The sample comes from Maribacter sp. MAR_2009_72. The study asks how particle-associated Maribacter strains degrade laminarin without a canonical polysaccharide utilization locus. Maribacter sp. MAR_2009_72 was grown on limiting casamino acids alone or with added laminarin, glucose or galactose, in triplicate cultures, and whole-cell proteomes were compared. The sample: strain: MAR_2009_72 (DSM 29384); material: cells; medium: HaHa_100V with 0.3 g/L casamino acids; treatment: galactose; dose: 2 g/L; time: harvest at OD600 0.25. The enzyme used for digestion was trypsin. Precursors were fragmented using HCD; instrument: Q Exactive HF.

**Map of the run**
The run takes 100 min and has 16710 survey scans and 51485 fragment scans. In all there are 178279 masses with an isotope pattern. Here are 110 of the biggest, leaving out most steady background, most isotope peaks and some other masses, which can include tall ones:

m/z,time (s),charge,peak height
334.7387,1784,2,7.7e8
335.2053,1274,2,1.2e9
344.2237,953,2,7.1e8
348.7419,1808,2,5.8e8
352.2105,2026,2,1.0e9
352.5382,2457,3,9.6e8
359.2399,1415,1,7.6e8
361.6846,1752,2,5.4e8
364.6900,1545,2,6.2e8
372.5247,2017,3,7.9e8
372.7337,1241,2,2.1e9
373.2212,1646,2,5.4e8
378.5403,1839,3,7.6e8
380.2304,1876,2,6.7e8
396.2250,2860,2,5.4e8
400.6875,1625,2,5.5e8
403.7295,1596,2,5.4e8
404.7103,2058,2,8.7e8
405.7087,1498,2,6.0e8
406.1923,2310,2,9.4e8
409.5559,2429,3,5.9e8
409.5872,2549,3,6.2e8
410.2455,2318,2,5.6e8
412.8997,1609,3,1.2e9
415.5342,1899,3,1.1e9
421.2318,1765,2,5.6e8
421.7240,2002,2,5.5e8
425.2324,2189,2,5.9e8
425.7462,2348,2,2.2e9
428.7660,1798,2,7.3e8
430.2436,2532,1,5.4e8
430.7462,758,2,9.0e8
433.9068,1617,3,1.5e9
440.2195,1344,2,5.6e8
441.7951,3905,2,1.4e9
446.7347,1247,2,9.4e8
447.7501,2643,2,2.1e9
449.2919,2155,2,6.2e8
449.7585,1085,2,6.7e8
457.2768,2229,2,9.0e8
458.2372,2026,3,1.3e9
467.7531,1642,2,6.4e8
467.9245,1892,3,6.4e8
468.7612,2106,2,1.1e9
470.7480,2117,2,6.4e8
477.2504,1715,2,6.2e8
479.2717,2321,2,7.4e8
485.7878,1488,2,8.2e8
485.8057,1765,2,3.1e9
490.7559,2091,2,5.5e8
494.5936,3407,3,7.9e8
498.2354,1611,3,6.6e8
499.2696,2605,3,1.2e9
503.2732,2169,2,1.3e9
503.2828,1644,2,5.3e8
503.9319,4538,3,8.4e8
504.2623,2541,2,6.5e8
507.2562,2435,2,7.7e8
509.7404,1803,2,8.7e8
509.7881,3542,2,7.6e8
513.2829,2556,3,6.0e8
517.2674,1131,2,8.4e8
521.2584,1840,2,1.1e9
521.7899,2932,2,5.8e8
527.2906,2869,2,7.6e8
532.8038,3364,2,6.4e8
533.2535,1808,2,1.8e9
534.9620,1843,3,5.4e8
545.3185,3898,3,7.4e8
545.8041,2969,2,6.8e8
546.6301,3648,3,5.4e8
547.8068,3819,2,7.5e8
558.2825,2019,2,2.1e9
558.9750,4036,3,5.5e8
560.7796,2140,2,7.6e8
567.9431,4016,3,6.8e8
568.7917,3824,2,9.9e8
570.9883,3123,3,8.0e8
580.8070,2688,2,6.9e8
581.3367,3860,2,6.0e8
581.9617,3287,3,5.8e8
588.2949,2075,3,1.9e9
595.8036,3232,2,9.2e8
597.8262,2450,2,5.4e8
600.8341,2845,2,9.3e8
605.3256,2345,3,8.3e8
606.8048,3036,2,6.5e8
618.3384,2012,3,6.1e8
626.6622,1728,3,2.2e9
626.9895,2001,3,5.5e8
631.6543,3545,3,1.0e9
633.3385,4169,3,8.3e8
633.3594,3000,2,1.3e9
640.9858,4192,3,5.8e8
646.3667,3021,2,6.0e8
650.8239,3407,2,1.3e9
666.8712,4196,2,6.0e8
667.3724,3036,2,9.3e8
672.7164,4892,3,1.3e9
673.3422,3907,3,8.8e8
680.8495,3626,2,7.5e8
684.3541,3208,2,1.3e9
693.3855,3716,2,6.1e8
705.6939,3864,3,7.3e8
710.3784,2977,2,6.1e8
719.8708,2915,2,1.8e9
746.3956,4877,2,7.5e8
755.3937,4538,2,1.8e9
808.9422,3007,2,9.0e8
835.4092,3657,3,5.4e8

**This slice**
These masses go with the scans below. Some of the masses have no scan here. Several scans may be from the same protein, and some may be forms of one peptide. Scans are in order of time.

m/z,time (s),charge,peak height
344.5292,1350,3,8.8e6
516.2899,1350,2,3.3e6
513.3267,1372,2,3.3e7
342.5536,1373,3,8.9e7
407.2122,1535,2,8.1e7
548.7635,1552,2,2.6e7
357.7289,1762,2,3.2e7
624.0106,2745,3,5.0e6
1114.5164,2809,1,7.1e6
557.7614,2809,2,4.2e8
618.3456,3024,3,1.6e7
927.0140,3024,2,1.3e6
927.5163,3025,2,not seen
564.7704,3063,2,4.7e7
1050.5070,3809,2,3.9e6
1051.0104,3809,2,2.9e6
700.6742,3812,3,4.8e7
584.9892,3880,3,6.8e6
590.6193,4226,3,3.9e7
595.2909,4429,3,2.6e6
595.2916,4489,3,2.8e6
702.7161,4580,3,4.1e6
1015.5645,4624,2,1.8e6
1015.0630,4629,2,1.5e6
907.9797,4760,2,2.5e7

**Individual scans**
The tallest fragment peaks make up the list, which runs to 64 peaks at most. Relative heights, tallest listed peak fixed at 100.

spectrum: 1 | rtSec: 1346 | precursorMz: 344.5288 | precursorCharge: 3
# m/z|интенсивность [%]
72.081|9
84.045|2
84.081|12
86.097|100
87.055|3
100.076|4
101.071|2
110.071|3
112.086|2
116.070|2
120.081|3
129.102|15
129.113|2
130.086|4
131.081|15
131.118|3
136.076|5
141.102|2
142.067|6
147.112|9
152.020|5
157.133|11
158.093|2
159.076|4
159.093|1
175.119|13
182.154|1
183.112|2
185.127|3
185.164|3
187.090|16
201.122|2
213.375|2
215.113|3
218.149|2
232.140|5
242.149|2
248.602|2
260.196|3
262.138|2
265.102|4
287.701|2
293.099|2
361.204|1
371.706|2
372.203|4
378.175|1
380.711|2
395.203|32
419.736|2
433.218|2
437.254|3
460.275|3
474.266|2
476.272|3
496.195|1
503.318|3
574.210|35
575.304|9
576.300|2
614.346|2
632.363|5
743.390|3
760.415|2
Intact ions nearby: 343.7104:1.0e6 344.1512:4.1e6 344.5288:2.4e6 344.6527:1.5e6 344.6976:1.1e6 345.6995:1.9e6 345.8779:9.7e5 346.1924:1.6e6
Likeliest peptide: SALQELKDK
Estimated confidence: 0.99
Source protein: a variant or close relative of Ferrochelatase (hemH, A0ABY0UWA7, Maribacter dokdonensis)
Assignments: 86.097 L/I immonium; 131.081 a2; 129.102 y1-H2O; 84.081 K-NH3 immonium; 147.112 y1; 632.363 y5; 130.086 y1-NH3; 159.076 b2; 372.203 y6-NH3(2+); 743.390 y6-NH3; 437.254 y7(2+); 503.318 y4; 101.071 Q immonium; 84.045 E-H2O immonium; 760.415 y6; 371.706 y6-H2O(2+); 380.711 y6(2+); 614.346 y5-H2O; 262.138 y2

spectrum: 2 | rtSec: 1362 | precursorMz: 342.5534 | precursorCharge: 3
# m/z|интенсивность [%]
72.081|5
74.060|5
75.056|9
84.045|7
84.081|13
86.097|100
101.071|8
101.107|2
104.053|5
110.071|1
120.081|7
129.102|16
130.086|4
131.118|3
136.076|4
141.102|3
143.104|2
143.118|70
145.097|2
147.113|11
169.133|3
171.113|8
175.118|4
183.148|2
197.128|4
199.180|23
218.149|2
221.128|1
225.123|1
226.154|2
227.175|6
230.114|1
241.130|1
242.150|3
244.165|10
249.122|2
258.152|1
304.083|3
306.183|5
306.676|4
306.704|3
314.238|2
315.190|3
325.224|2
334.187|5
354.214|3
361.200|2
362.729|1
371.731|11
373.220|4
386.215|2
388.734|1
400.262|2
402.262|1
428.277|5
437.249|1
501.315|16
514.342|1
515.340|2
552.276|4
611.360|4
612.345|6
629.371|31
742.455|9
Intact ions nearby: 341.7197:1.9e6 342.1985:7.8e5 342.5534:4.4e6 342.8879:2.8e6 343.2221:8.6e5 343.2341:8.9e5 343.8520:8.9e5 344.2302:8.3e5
Likeliest peptide: GIILQTRPK
Estimated confidence: 0.99
Source protein: Ferrochelatase (hemH, A0ABY0UWA7, Maribacter dokdonensis)
Assignments: 86.097 L/I immonium; 143.118 a2; 629.371 y5; 199.180 internal II-CO; 129.102 y1-H2O; 501.315 y4; 84.081 K-NH3 immonium; 147.113 y1; 371.731 y6(2+); 244.165 y2; 742.455 y6; 101.071 Q immonium; 171.113 b2; 84.045 Q-NH3 immonium; 612.345 y5-NH3; 227.175 internal II; 306.183 y5-H2O(2+); 428.277 y7(2+); 74.060 y1(2+); 130.086 y1-NH3; 611.360 y5-H2O; 306.676 y5-NH3(2+); 315.190 y5(2+); 242.150 internal LQ; 400.262 y3; 386.215 internal QTR; 226.154 y2-H2O; 101.107 K immonium; 230.114 internal QT; 362.729 y6-H2O(2+)

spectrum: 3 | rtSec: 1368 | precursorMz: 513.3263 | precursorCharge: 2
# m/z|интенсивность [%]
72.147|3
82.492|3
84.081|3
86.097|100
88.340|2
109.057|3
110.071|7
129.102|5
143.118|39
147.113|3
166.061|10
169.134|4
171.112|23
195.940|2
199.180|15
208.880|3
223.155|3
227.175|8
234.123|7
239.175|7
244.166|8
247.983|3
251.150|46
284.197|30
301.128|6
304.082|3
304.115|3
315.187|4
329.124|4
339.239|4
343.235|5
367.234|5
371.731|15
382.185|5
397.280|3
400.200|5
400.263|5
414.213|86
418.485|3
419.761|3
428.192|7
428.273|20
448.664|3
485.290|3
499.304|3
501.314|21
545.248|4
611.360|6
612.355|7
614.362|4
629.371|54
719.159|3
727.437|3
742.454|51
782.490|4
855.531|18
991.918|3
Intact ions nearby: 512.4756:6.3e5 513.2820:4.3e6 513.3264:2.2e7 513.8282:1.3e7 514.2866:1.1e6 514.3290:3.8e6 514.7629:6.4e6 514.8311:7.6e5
Same neutral mass as scan 2, in a different charge state and at about the same time. Shared peaks include that scan's y2, y3, y4, y5, y5(2+), y6, y6(2+) and y7(2+).
Likeliest peptide: GIILQTRPK
Estimated confidence: 0.99
Source protein: Ferrochelatase (hemH, A0ABY0UWA7, Maribacter dokdonensis)
Assignments: 86.097 L/I immonium; 629.371 y5; 742.454 y6; 143.118 a2; 284.197 b3; 171.112 b2; 501.314 y4; 428.273 y7(2+); 855.531 y7; 199.180 internal II-CO; 371.731 y6(2+); 244.166 y2; 227.175 internal II; 611.360 y5-H2O; 400.263 y3; 129.102 y1-H2O; 782.490 b7; 315.187 y5(2+); 84.081 K-NH3 immonium; 147.113 y1; 397.280 b4; 419.761 y7-NH3(2+)

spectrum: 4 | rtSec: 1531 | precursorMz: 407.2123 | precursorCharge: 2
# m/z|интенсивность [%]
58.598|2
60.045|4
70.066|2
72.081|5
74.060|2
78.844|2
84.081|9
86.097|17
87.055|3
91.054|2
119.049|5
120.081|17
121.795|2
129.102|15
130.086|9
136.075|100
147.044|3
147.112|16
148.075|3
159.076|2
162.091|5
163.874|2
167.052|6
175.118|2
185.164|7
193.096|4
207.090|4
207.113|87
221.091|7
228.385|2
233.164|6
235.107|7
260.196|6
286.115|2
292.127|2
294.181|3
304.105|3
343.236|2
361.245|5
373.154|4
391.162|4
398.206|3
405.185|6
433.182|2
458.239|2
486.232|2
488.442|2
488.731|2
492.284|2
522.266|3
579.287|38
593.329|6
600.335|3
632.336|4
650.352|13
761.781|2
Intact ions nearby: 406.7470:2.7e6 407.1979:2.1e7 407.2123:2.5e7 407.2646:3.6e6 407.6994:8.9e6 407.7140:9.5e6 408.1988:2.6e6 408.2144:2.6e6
Likeliest peptide: YGTMTIK
Estimated confidence: 0.99
Source protein: Ferrochelatase (hemH, A0ABY0UWA7, Maribacter dokdonensis)
Assignments: 136.075 Y immonium; 86.097 L/I immonium; 147.112 y1; 129.102 y1-H2O; 650.352 y6; 84.081 K-NH3 immonium; 130.086 y1-NH3; 221.091 b2; 593.329 y5; 260.196 y2; 361.245 y3; 632.336 y6-H2O; 193.096 a2; 391.162 internal GTMT; 398.206 prec-H2O(2+); 74.060 T immonium; 159.076 internal GT; 492.284 y4; 343.236 y3-H2O

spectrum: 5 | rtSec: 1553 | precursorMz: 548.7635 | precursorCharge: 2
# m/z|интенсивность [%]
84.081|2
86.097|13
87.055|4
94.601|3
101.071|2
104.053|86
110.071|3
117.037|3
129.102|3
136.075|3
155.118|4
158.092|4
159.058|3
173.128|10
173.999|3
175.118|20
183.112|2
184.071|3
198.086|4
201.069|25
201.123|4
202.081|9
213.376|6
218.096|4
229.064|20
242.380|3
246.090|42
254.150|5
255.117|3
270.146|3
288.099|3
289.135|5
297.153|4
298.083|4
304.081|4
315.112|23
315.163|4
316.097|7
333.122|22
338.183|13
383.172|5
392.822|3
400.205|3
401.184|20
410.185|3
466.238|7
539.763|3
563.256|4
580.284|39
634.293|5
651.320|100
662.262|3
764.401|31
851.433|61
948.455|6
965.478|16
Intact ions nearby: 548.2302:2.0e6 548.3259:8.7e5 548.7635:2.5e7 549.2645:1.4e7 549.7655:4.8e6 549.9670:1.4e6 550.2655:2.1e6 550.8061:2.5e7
Likeliest peptide: MNSLANQYR
Estimated confidence: 0.99
Assignments: 651.320 y5; 104.053 M immonium; 851.433 y7; 246.090 b2; 580.284 y4; 764.401 y6; 315.112 b3-H2O; 333.122 b3; 175.118 y1; 229.064 b2-NH3; 965.478 y8; 86.097 L/I immonium; 338.183 y2; 173.128 internal SL-CO; 202.081 internal NS; 316.097 b3-NH3; 466.238 y3; 948.455 y8-NH3; 634.293 y5-NH3; 563.256 y4-NH3; 201.123 internal SL; 218.096 a2; 297.153 internal NSL-H2O; 315.163 internal NSL; 158.092 y1-NH3; 87.055 N immonium; 136.075 Y immonium; 184.071 internal NS-H2O; 539.763 prec-H2O(2+); 183.112 internal SL-H2O; 101.071 Q immonium

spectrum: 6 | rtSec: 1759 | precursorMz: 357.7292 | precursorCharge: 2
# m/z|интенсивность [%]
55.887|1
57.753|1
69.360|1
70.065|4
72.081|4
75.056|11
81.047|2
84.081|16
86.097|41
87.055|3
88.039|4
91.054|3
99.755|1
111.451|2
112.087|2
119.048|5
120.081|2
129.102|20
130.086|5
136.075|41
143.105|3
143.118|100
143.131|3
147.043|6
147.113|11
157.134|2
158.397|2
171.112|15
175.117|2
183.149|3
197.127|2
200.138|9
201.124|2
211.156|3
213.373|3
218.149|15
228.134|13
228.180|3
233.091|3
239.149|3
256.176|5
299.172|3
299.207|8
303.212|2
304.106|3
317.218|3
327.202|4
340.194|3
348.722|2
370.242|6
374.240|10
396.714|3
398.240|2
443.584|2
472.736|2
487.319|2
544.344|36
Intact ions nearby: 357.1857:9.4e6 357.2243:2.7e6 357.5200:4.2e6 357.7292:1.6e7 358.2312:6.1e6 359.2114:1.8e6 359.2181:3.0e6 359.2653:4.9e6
Likeliest peptide: GIGLGVAK
Estimated confidence: 0.95
Source protein: SDR family oxidoreductase (V1I91_04835, A0ABU7IQZ5, Maribacter cobaltidurans)
Assignments: 143.118 a2; 86.097 L/I immonium; 544.344 y6; 129.102 y1-H2O; 84.081 K-NH3 immonium; 218.149 y2; 171.112 b2; 228.134 b3; 147.113 y1; 374.240 y4; 200.138 a3; 299.207 y3-H2O; 370.242 a5; 130.086 y1-NH3; 72.081 V immonium; 327.202 internal GLGV; 317.218 y3; 487.319 y5; 348.722 prec-H2O(2+); 201.124 y2-NH3; 398.240 b5

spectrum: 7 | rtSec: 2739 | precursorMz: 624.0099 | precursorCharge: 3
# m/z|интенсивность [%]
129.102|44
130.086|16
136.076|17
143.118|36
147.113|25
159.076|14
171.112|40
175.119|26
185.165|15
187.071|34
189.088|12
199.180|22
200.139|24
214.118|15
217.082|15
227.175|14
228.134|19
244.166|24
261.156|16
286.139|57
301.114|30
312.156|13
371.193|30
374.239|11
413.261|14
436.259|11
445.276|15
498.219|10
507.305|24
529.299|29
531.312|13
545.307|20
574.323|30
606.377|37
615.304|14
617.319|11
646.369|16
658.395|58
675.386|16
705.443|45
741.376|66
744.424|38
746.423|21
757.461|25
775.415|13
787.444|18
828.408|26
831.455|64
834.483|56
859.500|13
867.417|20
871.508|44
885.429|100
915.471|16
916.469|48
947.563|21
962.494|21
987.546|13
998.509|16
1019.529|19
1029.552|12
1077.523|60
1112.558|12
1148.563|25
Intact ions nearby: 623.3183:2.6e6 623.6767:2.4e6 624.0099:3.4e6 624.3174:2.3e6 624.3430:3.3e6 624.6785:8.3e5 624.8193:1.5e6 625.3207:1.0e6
Likeliest peptide: M(+15.99)KGVLLVNLGSPDSPTPK via the M+1 peak
Estimated confidence: 0.99
Source protein: Ferrochelatase (hemH, A0ABY0UWA7, Maribacter dokdonensis)
Assignments: 885.429 y9; 741.376 y7; 658.395 b6; 286.139 internal SPT; 871.508 b8; 129.102 y1-H2O; 371.193 y7(2+); 529.299 y5; 828.408 y8; 757.461 b7; 147.113 y1; 244.166 y2; 545.307 b5; 867.417 y9-H2O; 130.086 y1-NH3; 998.509 y10; 1112.558 y11; 436.259 b8(2+); 498.219 internal PDSPT

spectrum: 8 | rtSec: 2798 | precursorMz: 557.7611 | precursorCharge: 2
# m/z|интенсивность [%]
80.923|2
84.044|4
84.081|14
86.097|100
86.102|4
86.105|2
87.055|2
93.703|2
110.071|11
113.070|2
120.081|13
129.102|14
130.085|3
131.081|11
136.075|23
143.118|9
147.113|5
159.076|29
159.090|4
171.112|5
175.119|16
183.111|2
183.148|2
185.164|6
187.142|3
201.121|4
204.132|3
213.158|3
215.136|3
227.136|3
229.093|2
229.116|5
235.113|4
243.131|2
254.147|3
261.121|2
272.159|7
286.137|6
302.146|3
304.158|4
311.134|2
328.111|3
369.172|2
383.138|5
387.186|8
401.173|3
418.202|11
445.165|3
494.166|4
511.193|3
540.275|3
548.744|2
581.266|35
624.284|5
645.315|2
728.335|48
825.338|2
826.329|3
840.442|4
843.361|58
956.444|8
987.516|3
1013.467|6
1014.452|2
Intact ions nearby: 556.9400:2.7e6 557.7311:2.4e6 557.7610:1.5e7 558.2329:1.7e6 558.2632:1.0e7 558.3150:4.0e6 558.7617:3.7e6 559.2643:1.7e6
Likeliest peptide: TGLDFYNER
Estimated confidence: 0.99
Assignments: 86.097 L/I immonium; 843.361 y6; 728.335 y5; 581.266 y4; 159.076 b2; 136.075 Y immonium; 175.119 y1; 120.081 F immonium; 131.081 a2; 418.202 y3; 143.118 internal GL-CO; 387.186 b4; 956.444 y7; 272.159 b3; 1013.467 y8; 286.137 internal GLD; 171.112 internal GL; 229.116 internal LD; 84.044 E-H2O immonium; 201.121 internal LD-CO; 304.158 y2; 254.147 b3-H2O; 401.173 y3-NH3; 826.329 y6-NH3; 369.172 b4-H2O; 87.055 N immonium

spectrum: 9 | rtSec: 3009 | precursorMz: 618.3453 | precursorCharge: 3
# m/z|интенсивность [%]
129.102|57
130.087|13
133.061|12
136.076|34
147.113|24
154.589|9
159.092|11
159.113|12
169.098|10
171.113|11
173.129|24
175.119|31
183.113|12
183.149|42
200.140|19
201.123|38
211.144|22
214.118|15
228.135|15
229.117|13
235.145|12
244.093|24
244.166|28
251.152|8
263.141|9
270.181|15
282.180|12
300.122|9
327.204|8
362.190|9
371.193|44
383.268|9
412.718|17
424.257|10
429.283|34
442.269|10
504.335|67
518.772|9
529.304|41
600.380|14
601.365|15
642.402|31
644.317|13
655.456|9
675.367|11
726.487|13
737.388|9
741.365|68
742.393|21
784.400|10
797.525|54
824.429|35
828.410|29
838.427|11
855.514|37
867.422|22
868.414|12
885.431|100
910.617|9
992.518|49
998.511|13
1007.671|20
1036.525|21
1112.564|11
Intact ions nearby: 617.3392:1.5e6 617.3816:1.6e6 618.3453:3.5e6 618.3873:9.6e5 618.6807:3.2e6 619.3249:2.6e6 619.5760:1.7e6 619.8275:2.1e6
Likeliest peptide: MKGVLLVNLGSPDSPTPK
Estimated confidence: 0.99
Source protein: Ferrochelatase (hemH, A0ABY0UWA7, Maribacter dokdonensis)
Assignments: 885.431 y9; 129.102 y1-H2O; 371.193 y7(2+); 529.304 y5; 855.514 b8; 642.402 b6; 828.410 y8; 244.166 y2; 147.113 y1; 867.422 y9-H2O; 270.181 internal GVL; 998.511 y10; 130.087 y1-NH3; 644.317 y6; 868.414 y9-NH3; 1112.564 y11; 442.269 y4; 424.257 y4-H2O; 362.190 y7-H2O(2+); 383.268 internal GVLL; 327.204 y3-H2O

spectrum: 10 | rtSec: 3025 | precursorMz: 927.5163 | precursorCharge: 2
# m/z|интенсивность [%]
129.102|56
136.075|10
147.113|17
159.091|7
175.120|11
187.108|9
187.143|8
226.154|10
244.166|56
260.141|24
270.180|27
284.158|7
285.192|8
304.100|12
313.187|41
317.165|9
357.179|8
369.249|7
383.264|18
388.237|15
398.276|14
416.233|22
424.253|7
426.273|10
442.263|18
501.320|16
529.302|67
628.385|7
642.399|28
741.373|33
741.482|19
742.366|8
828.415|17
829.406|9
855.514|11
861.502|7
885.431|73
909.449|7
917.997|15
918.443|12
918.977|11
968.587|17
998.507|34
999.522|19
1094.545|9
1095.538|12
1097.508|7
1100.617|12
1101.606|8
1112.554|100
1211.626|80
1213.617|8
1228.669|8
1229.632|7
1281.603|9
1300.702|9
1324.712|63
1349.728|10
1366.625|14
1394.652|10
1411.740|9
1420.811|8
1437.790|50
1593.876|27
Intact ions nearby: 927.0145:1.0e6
Likeliest peptide: MKGVLLVNLGSPDSPTPK via the M+1 peak
Estimated confidence: 0.99
Source protein: Ferrochelatase (hemH, A0ABY0UWA7, Maribacter dokdonensis)
Assignments: 1112.554 y11; 1211.626 y12; 885.431 y9; 529.302 y5; 1324.712 b13; 129.102 y1-H2O; 244.166 y2; 1437.790 y14; 998.507 y10; 741.373 y7; 642.399 b6; 270.180 internal GVL; 1593.876 y16; 260.141 b2; 416.233 b4; 741.482 b7; 442.263 y4; 383.264 internal GVLL; 147.113 y1; 828.415 y8; 968.587 b9; 917.997 prec-H2O(2+); 388.237 a4; 398.276 internal KGVL; 1095.538 y11-NH3; 855.514 b8; 226.154 y2-H2O; 1094.545 y11-H2O; 317.165 b3; 1411.740 b14; 285.192 internal KGV; 861.502 y17(2+); 424.253 y4-H2O

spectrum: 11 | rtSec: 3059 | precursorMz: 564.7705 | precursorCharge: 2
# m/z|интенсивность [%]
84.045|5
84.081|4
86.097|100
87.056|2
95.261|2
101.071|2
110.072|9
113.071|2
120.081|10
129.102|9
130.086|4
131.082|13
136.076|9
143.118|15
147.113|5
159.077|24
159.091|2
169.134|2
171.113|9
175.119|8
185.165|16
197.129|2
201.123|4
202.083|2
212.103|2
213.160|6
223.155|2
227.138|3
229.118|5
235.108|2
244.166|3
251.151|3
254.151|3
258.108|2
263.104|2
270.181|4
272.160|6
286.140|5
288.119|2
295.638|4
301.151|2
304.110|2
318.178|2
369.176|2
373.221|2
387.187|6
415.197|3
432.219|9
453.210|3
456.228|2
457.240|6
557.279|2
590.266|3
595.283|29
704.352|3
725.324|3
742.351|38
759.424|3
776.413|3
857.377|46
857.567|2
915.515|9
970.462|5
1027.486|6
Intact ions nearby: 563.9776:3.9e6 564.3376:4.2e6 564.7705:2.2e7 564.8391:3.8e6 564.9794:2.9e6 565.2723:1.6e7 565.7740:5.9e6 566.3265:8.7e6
Compared with scan 8, the neutral mass is about 14.02 Da heavier. Recurring here: scan 8's b2, b3, b4 and y1. Moved by the same mass: scan 8's y2 to 318.178, y3 to 432.219, y4 to 595.283, y5 to 742.351, y6 to 857.377.
Likeliest peptide: TGLDFYNE(+14.02)R
Estimated confidence: 0.90
Assignments: 86.097 L/I immonium; 857.377 y6; 742.351 y5; 595.283 y4; 159.077 b2; 143.118 internal GL-CO; 131.082 a2; 120.081 F immonium; 171.113 internal GL; 432.219 y3; 136.076 Y immonium; 175.119 y1; 387.187 b4; 272.160 b3; 1027.486 y8; 229.118 internal LD; 970.462 y7; 286.140 internal GLD; 201.123 internal LD-CO; 254.151 b3-H2O; 415.197 y3-NH3; 244.166 a3; 725.324 y5-NH3; 318.178 y2; 87.056 N immonium; 235.108 internal DF-CO; 263.104 internal DF; 258.108 internal NE(+14.02); 369.176 b4-H2O; 301.151 y2-NH3

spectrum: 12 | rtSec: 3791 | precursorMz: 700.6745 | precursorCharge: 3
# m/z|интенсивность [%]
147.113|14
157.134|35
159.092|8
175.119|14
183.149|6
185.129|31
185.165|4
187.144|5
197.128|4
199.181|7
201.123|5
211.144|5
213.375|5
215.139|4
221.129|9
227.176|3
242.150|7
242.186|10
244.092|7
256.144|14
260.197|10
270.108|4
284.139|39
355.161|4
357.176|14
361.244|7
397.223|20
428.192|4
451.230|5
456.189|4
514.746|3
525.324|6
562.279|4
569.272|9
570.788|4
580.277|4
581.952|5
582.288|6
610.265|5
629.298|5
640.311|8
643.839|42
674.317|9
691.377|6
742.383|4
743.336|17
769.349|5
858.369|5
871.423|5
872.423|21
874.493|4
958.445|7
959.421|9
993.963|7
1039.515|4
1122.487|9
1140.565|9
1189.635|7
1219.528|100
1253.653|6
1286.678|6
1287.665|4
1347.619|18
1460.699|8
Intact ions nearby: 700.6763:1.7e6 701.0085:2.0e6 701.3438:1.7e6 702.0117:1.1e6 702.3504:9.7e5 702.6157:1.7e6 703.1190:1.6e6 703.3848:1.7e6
Likeliest peptide: LAGDPWLKPYTDYEFER
Estimated confidence: 0.99
Source protein: Ferrochelatase (hemH, A0ABY0UWA7, Maribacter dokdonensis)
Assignments: 1219.528 y9; 284.139 internal PW; 157.134 a2; 185.129 b2; 872.423 y13(2+); 397.223 internal PWL; 1347.619 y10; 743.336 y5; 175.119 y1; 256.144 internal PW-CO; 357.176 b4; 242.186 internal LK; 674.317 y10(2+); 1122.487 y8; 959.421 y7; 640.311 b6; 159.092 W immonium; 1460.699 y11; 242.150 b3; 958.445 y15(2+); 244.092 internal AGD; 993.963 y16(2+); 610.265 y9(2+); 451.230 y3; 858.369 y6; 270.108 internal GDP; 580.277 y4; 456.189 internal GDPW

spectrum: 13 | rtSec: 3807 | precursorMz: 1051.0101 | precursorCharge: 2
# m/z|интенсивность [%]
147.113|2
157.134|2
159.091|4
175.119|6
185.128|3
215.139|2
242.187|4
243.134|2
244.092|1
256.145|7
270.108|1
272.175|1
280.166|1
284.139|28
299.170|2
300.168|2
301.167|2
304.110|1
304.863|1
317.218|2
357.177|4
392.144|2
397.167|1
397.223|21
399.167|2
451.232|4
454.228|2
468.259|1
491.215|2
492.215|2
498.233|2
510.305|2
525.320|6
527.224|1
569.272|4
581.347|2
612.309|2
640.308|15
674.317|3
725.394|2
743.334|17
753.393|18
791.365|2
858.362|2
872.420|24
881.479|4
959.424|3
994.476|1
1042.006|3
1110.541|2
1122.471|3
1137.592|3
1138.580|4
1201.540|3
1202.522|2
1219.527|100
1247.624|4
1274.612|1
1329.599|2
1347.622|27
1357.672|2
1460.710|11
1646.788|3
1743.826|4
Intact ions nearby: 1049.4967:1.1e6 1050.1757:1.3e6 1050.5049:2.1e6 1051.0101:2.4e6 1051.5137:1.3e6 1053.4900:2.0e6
Likeliest peptide: LAGDPWLKPYTDYEFER via the M+1 peak
Estimated confidence: 0.99
Source protein: Ferrochelatase (hemH, A0ABY0UWA7, Maribacter dokdonensis)
Assignments: 1219.527 y9; 284.139 internal PW; 1347.622 y10; 872.420 y13(2+); 397.223 internal PWL; 753.393 b7; 743.334 y5; 640.308 b6; 1460.710 y11; 256.145 internal PW-CO; 175.119 y1; 525.320 internal PWLK; 242.187 internal LK; 881.479 b8; 357.177 b4; 451.232 y3; 159.091 W immonium; 1743.826 y13; 185.128 b2; 1122.471 y8; 1646.788 y12; 674.317 y10(2+); 959.424 y7; 1042.006 prec-NH3(2+); 399.167 internal DPW; 612.309 a6; 1357.672 b12; 157.134 a2; 858.362 y6; 725.394 a7; 300.168 internal WL; 454.228 b5; 1329.599 y10-H2O; 244.092 internal AGD; 270.108 internal GDP; 272.175 internal WL-CO

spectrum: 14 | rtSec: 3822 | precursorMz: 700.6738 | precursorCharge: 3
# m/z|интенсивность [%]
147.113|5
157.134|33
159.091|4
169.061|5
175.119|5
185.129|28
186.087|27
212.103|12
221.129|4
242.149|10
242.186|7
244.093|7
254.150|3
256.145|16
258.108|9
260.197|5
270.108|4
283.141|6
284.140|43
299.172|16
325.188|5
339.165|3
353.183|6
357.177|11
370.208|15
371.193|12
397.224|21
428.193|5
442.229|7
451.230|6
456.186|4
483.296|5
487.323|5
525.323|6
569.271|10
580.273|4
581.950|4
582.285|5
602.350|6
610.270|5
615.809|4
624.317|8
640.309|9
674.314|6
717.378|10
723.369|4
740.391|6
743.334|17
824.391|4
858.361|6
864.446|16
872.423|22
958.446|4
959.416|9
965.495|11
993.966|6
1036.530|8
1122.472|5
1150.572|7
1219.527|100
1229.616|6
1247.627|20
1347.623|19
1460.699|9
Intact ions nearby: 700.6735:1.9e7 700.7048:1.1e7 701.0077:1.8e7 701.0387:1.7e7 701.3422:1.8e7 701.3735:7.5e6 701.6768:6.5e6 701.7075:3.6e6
Same precursor as scan 12. The peaks in common include scan 12's y9, y9(2+), y10, y10(2+), y11, y13(2+), y15(2+) and y16(2+).
Likeliest peptide: LAGDPWLKPYTDYEFER
Estimated confidence: 0.99
Source protein: Ferrochelatase (hemH, A0ABY0UWA7, Maribacter dokdonensis)
Assignments: 1219.527 y9; 284.140 internal PW; 157.134 a2; 185.129 b2; 872.423 y13(2+); 397.224 internal PWL; 1347.623 y10; 743.334 y5; 256.145 internal PW-CO; 357.177 b4; 242.149 b3; 959.416 y7; 1460.699 y11; 640.309 b6; 242.186 internal LK; 244.093 internal AGD; 451.230 y3; 993.966 y16(2+); 858.361 y6; 674.314 y10(2+); 175.119 y1; 1122.472 y8; 610.270 y9(2+); 580.273 y4; 456.186 internal GDPW; 270.108 internal GDP; 958.446 y15(2+); 159.091 W immonium; 339.165 b4-H2O
Likely also present: ANIAIQELPNATFDDQVLK (3+), giving 147.113 y1; 186.087 b2; 260.197 y2; 299.172 b3; 370.208 b4; 483.296 b5; 487.323 y4; 602.350 y5; 717.378 y6; 740.391 b7; 864.446 y7; 965.495 y8; 1036.530 y9; 1150.572 y10; 1247.627 y11

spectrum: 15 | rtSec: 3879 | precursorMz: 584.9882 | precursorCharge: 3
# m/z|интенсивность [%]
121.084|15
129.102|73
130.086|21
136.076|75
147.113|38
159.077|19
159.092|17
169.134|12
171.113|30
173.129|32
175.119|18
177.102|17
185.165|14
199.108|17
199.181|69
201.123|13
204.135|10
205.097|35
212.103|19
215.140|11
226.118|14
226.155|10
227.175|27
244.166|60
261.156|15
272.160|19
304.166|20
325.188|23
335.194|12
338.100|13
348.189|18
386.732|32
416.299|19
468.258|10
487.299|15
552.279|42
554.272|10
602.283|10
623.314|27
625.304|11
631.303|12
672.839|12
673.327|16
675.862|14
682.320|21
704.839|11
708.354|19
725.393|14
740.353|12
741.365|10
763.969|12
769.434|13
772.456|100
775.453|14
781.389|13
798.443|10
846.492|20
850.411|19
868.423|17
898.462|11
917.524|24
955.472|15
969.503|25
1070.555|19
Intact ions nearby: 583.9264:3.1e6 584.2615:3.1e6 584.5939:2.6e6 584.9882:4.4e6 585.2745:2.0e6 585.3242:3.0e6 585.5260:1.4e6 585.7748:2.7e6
Likeliest peptide: FGVVGFTQAAMLDLRK
Estimated confidence: 0.98
Source protein: SDR family oxidoreductase (V1I91_04835, A0ABU7IQZ5, Maribacter cobaltidurans)
Assignments: 129.102 y1-H2O; 147.113 y1; 205.097 b2; 917.524 y8; 130.086 y1-NH3; 304.166 b3; 846.492 y7; 416.299 y3; 177.102 a2; 675.862 y12(2+); 775.453 y6; 725.393 y13(2+)

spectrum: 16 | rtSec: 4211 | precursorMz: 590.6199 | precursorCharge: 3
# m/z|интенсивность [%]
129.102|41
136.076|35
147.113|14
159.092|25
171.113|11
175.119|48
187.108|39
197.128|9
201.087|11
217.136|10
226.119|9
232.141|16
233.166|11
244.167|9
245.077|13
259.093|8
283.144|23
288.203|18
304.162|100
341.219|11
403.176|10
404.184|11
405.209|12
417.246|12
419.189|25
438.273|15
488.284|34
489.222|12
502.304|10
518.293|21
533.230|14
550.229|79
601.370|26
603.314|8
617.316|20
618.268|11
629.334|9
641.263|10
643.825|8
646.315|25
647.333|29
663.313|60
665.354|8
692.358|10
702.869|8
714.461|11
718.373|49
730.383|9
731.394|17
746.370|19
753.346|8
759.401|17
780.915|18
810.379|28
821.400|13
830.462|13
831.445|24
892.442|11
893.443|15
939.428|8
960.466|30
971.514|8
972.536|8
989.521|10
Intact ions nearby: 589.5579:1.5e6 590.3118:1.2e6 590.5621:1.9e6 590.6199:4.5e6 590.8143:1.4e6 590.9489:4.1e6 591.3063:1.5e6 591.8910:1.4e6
Likeliest peptide: DVKPYLDEFLMDER
Estimated confidence: 0.99
Source protein: Ferrochelatase (hemH, A0ABY0UWA7, Maribacter dokdonensis)
Assignments: 304.162 y2; 550.229 y4; 663.313 y5; 175.119 y1; 187.108 a2; 136.076 Y immonium; 488.284 internal VKPY; 960.466 b8; 810.379 y6; 419.189 y3; 502.304 internal KPYL; 939.428 y7; 603.314 b5

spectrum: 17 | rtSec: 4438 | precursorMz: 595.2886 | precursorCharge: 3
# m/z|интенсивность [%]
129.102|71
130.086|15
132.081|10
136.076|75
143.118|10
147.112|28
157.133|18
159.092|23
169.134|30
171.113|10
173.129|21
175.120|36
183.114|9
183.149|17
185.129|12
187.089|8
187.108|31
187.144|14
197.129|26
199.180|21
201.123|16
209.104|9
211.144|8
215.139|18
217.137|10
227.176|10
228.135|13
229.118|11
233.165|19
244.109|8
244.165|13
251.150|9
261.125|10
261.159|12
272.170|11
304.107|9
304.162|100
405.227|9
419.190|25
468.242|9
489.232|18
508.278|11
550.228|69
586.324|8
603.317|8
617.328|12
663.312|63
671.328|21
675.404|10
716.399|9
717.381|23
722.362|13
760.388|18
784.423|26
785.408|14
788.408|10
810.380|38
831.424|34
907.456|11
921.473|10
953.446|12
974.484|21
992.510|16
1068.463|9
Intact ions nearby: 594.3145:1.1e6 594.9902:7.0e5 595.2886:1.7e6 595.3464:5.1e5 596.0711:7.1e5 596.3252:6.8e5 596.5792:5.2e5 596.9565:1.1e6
Compared with scan 16, this peptide measures about 14.01 Da heavier. The peaks in common include scan 16's b5, y1, y2, y3, y4, y5 and y6. Moved by the same mass: scan 16's b8 to 974.484, y7 to 953.446.
Likeliest peptide: DVKPYLDE(+14.02)FLMDER
Estimated confidence: 0.90
Source protein: Ferrochelatase (hemH, A0ABY0UWA7, Maribacter dokdonensis)
Assignments: 304.162 y2; 136.076 Y immonium; 550.228 y4; 663.312 y5; 810.380 y6; 175.120 y1; 831.424 b7; 187.108 a2; 419.190 y3; 974.484 b8; 233.165 internal FL-CO; 489.232 internal PYLD; 201.123 internal LD-CO; 261.159 internal FL; 953.446 y7; 229.118 internal LD; 261.125 internal PY; 716.399 b6; 1068.463 y8; 603.317 b5

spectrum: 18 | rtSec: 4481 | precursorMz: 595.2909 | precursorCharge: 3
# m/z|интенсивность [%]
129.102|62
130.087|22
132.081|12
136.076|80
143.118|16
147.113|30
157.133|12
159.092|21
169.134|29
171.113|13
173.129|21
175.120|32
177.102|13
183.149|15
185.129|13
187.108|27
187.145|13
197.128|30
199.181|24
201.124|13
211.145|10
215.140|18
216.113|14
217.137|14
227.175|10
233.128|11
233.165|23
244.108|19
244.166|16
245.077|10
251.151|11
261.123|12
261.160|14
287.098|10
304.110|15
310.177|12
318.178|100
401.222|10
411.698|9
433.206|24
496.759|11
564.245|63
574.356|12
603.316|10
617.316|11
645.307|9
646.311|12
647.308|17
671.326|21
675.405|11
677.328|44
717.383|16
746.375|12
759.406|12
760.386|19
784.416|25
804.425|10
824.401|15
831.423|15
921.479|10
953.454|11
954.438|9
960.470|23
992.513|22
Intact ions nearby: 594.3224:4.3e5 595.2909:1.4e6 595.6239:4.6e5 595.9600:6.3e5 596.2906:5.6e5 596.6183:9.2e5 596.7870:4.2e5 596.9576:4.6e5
The same precursor as scan 17. A modification may sit on another residue here, which would move the fragments between the two sites. The peaks in common include that scan's b5, b7, y1 and y7.
Likeliest peptide: DVKPYLDEFLMDE(+14.02)R
Estimated confidence: 0.90
Source protein: Ferrochelatase (hemH, A0ABY0UWA7, Maribacter dokdonensis)
Assignments: 318.178 y2; 136.076 Y immonium; 564.245 y4; 677.328 y5; 175.120 y1; 187.108 a2; 433.206 y3; 960.470 b8; 831.423 b7; 824.401 y6; 953.454 y7; 603.316 b5

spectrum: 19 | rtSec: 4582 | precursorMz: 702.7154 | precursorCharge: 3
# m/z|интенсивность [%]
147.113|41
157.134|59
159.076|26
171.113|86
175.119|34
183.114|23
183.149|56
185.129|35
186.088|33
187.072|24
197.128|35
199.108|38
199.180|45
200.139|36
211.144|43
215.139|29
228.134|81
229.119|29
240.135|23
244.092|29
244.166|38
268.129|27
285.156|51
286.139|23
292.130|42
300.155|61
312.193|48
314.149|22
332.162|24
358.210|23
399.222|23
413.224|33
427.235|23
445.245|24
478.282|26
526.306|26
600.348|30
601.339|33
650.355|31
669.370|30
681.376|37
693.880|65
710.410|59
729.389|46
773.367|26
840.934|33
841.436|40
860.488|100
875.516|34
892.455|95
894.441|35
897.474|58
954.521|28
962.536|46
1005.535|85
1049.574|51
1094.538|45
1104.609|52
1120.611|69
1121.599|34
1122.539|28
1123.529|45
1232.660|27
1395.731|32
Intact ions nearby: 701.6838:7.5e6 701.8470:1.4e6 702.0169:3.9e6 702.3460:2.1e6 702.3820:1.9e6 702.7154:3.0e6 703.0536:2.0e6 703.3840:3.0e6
Likeliest peptide: TPIIDAVYQVLYENKNPK via the M+1 peak
Estimated confidence: 0.99
Assignments: 892.455 y7; 171.113 a2; 1005.535 y8; 300.155 internal IDA; 710.410 b7; 897.474 y15(2+); 1104.609 y9; 312.193 b3; 729.389 y6; 147.113 y1; 841.436 y14(2+)+i; 199.108 b2; 244.166 y2; 840.934 y14(2+); 1395.731 y11; 600.348 y5; 1232.660 y10; 358.210 y3; 286.139 internal DAV; 399.222 internal IDAV

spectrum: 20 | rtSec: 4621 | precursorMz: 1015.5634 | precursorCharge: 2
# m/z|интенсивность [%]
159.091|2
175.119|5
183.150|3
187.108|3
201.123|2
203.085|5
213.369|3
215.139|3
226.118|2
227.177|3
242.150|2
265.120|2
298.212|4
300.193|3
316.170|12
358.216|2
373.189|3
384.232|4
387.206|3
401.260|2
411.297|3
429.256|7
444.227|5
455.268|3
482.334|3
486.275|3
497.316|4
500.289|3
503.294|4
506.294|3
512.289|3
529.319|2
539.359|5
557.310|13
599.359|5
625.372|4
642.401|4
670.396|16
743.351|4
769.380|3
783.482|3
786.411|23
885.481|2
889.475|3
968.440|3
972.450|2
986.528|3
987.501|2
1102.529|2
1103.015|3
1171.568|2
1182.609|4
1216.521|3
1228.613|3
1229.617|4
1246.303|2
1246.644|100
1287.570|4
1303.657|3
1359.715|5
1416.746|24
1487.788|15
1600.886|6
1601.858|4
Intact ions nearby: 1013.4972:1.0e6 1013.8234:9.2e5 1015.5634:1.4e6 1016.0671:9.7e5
Likeliest peptide: MALLLAGLPYTVPGETINR via the M+1 peak
Estimated confidence: 0.99
Assignments: 1246.644 y11; 1416.746 y13; 786.411 y7; 670.396 b7; 1487.788 y14; 316.170 b3; 429.256 b4; 1600.886 y15; 175.119 y1; 203.085 b2; 642.401 a7; 503.294 y4; 1229.617 y11-NH3; 298.212 internal ALL; 769.380 y7-NH3; 986.528 y9; 411.297 internal ALLL; 227.177 internal LL; 783.482 b8; 215.139 internal TI; 242.150 internal LAG; 401.260 a4; 885.481 y8; 201.123 internal TV; 265.120 internal YT

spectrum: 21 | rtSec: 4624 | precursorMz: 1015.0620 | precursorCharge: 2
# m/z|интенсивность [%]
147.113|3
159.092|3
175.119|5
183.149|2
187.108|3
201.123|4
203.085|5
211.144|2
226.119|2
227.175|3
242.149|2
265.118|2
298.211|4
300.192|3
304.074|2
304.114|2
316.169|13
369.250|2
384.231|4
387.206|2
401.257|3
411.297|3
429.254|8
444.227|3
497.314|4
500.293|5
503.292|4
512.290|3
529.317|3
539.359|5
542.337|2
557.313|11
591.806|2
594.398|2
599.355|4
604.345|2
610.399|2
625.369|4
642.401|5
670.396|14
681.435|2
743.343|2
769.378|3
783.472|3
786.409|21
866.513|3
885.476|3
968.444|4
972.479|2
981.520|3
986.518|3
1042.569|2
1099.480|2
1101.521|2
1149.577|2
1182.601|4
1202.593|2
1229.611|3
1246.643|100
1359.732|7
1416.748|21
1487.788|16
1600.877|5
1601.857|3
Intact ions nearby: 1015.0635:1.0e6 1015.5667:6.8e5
Likeliest peptide: MALLLAGLPYTVPGETINR
Estimated confidence: 0.99
Assignments: 1246.643 y11; 1416.748 y13; 786.409 y7; 1487.788 y14; 670.396 b7; 316.169 b3; 429.254 b4; 1359.732 y12; 1600.877 y15; 175.119 y1; 642.401 a7; 203.085 b2; 298.211 internal ALL; 503.292 y4; 201.123 internal TV; 401.257 a4; 986.518 y9; 1229.611 y11-NH3; 885.476 y8; 411.297 internal ALLL; 783.472 b8; 769.378 y7-NH3; 227.175 internal LL; 542.337 b5; 265.118 internal YT; 183.149 internal LP-CO; 211.144 internal LP; 1149.577 y10; 242.149 internal LAG

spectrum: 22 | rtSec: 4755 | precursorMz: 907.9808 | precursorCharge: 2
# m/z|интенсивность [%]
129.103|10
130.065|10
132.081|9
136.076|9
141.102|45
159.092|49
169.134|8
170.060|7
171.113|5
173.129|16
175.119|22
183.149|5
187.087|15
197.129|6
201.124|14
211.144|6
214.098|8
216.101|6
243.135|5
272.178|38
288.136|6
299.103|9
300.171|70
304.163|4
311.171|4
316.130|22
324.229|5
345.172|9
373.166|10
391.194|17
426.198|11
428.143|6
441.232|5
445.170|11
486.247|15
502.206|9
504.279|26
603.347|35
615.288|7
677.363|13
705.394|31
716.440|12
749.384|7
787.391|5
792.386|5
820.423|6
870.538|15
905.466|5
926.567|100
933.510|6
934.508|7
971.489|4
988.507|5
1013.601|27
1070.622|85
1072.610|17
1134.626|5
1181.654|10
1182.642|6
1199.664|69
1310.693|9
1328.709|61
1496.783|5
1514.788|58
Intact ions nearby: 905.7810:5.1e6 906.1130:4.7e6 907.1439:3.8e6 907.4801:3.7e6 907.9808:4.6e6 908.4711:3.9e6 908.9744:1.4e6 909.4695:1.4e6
Likeliest peptide: IWWEEGSPLIVISER via the M+1 peak
Estimated confidence: 0.70
Competing matches: IWWEEGSPLIVLSER via the M+1 peak (confidence 0.30)
Source protein: Ferrochelatase (hemH, A0ABY0UWA7, Maribacter dokdonensis)
Assignments under the best match: 926.567 y8; 1070.622 y10; 300.171 b2; 1199.664 y11; 1328.709 y12; 1514.788 y13; 159.092 W immonium; 272.178 a2; 603.347 y5; 1013.601 y9; 504.279 y4; 316.130 internal WE; 175.119 y1; 391.194 y3; 173.129 internal IS-CO; 486.247 b3; 201.124 internal IS; 445.170 internal WEE; 373.166 internal WW; 1181.654 y11-H2O; 345.172 internal WW-CO; 502.206 internal WWE; 615.288 b4; 749.384 y13-NH3(2+); 211.144 internal PL; 1182.642 y11-NH3; 288.136 internal WE-CO; 183.149 internal PL-CO; 1496.783 y13-H2O; 324.229 internal PLI; 304.163 y2

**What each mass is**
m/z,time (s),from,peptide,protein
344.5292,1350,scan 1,SALQELKDK,a variant or close relative of hemH
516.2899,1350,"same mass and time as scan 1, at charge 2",SALQELKDK,a variant or close relative of hemH
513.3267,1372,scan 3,GIILQTRPK,hemH
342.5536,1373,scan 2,GIILQTRPK,hemH
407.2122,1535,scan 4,YGTMTIK,hemH
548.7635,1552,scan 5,MNSLANQYR,-
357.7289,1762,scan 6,GIGLGVAK,SDR family oxidoreductase (A0ABU7IQZ5)
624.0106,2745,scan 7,M(+15.99)KGVLLVNLGSPDSPTPK via the M+1 peak,hemH
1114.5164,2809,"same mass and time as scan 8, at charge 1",TGLDFYNER,-
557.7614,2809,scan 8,TGLDFYNER,-
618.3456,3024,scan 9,MKGVLLVNLGSPDSPTPK,hemH
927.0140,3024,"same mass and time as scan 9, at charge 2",MKGVLLVNLGSPDSPTPK,hemH
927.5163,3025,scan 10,MKGVLLVNLGSPDSPTPK via the M+1 peak,hemH
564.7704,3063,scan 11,TGLDFYNE(+14.02)R,-
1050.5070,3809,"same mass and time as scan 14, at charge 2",LAGDPWLKPYTDYEFER,hemH
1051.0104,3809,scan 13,LAGDPWLKPYTDYEFER via the M+1 peak,hemH
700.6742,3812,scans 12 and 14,LAGDPWLKPYTDYEFER,hemH
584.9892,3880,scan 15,FGVVGFTQAAMLDLRK,SDR family oxidoreductase (A0ABU7IQZ5)
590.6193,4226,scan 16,DVKPYLDEFLMDER,hemH
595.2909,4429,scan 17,DVKPYLDE(+14.02)FLMDER,hemH
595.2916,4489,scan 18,DVKPYLDEFLMDE(+14.02)R,hemH
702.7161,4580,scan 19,TPIIDAVYQVLYENKNPK via the M+1 peak,-
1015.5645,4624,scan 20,MALLLAGLPYTVPGETINR via the M+1 peak,-
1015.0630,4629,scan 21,MALLLAGLPYTVPGETINR,-
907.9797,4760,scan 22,IWWEEGSPLIVISER via the M+1 peak (I or L uncertain),hemH

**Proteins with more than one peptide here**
- Scans 1, 2, 3, 4, 7, 9, 10, 12, 13, 14, 16, 17, 18 and 22: 7 peptides of Ferrochelatase (hemH, A0ABY0UWA7, Maribacter dokdonensis) or of its close relatives.
- Scans 6 and 15: 2 peptides of SDR family oxidoreductase (V1I91_04835, A0ABU7IQZ5, Maribacter cobaltidurans). These scans cover residues 17-24 and 157-172 of its 236 residues.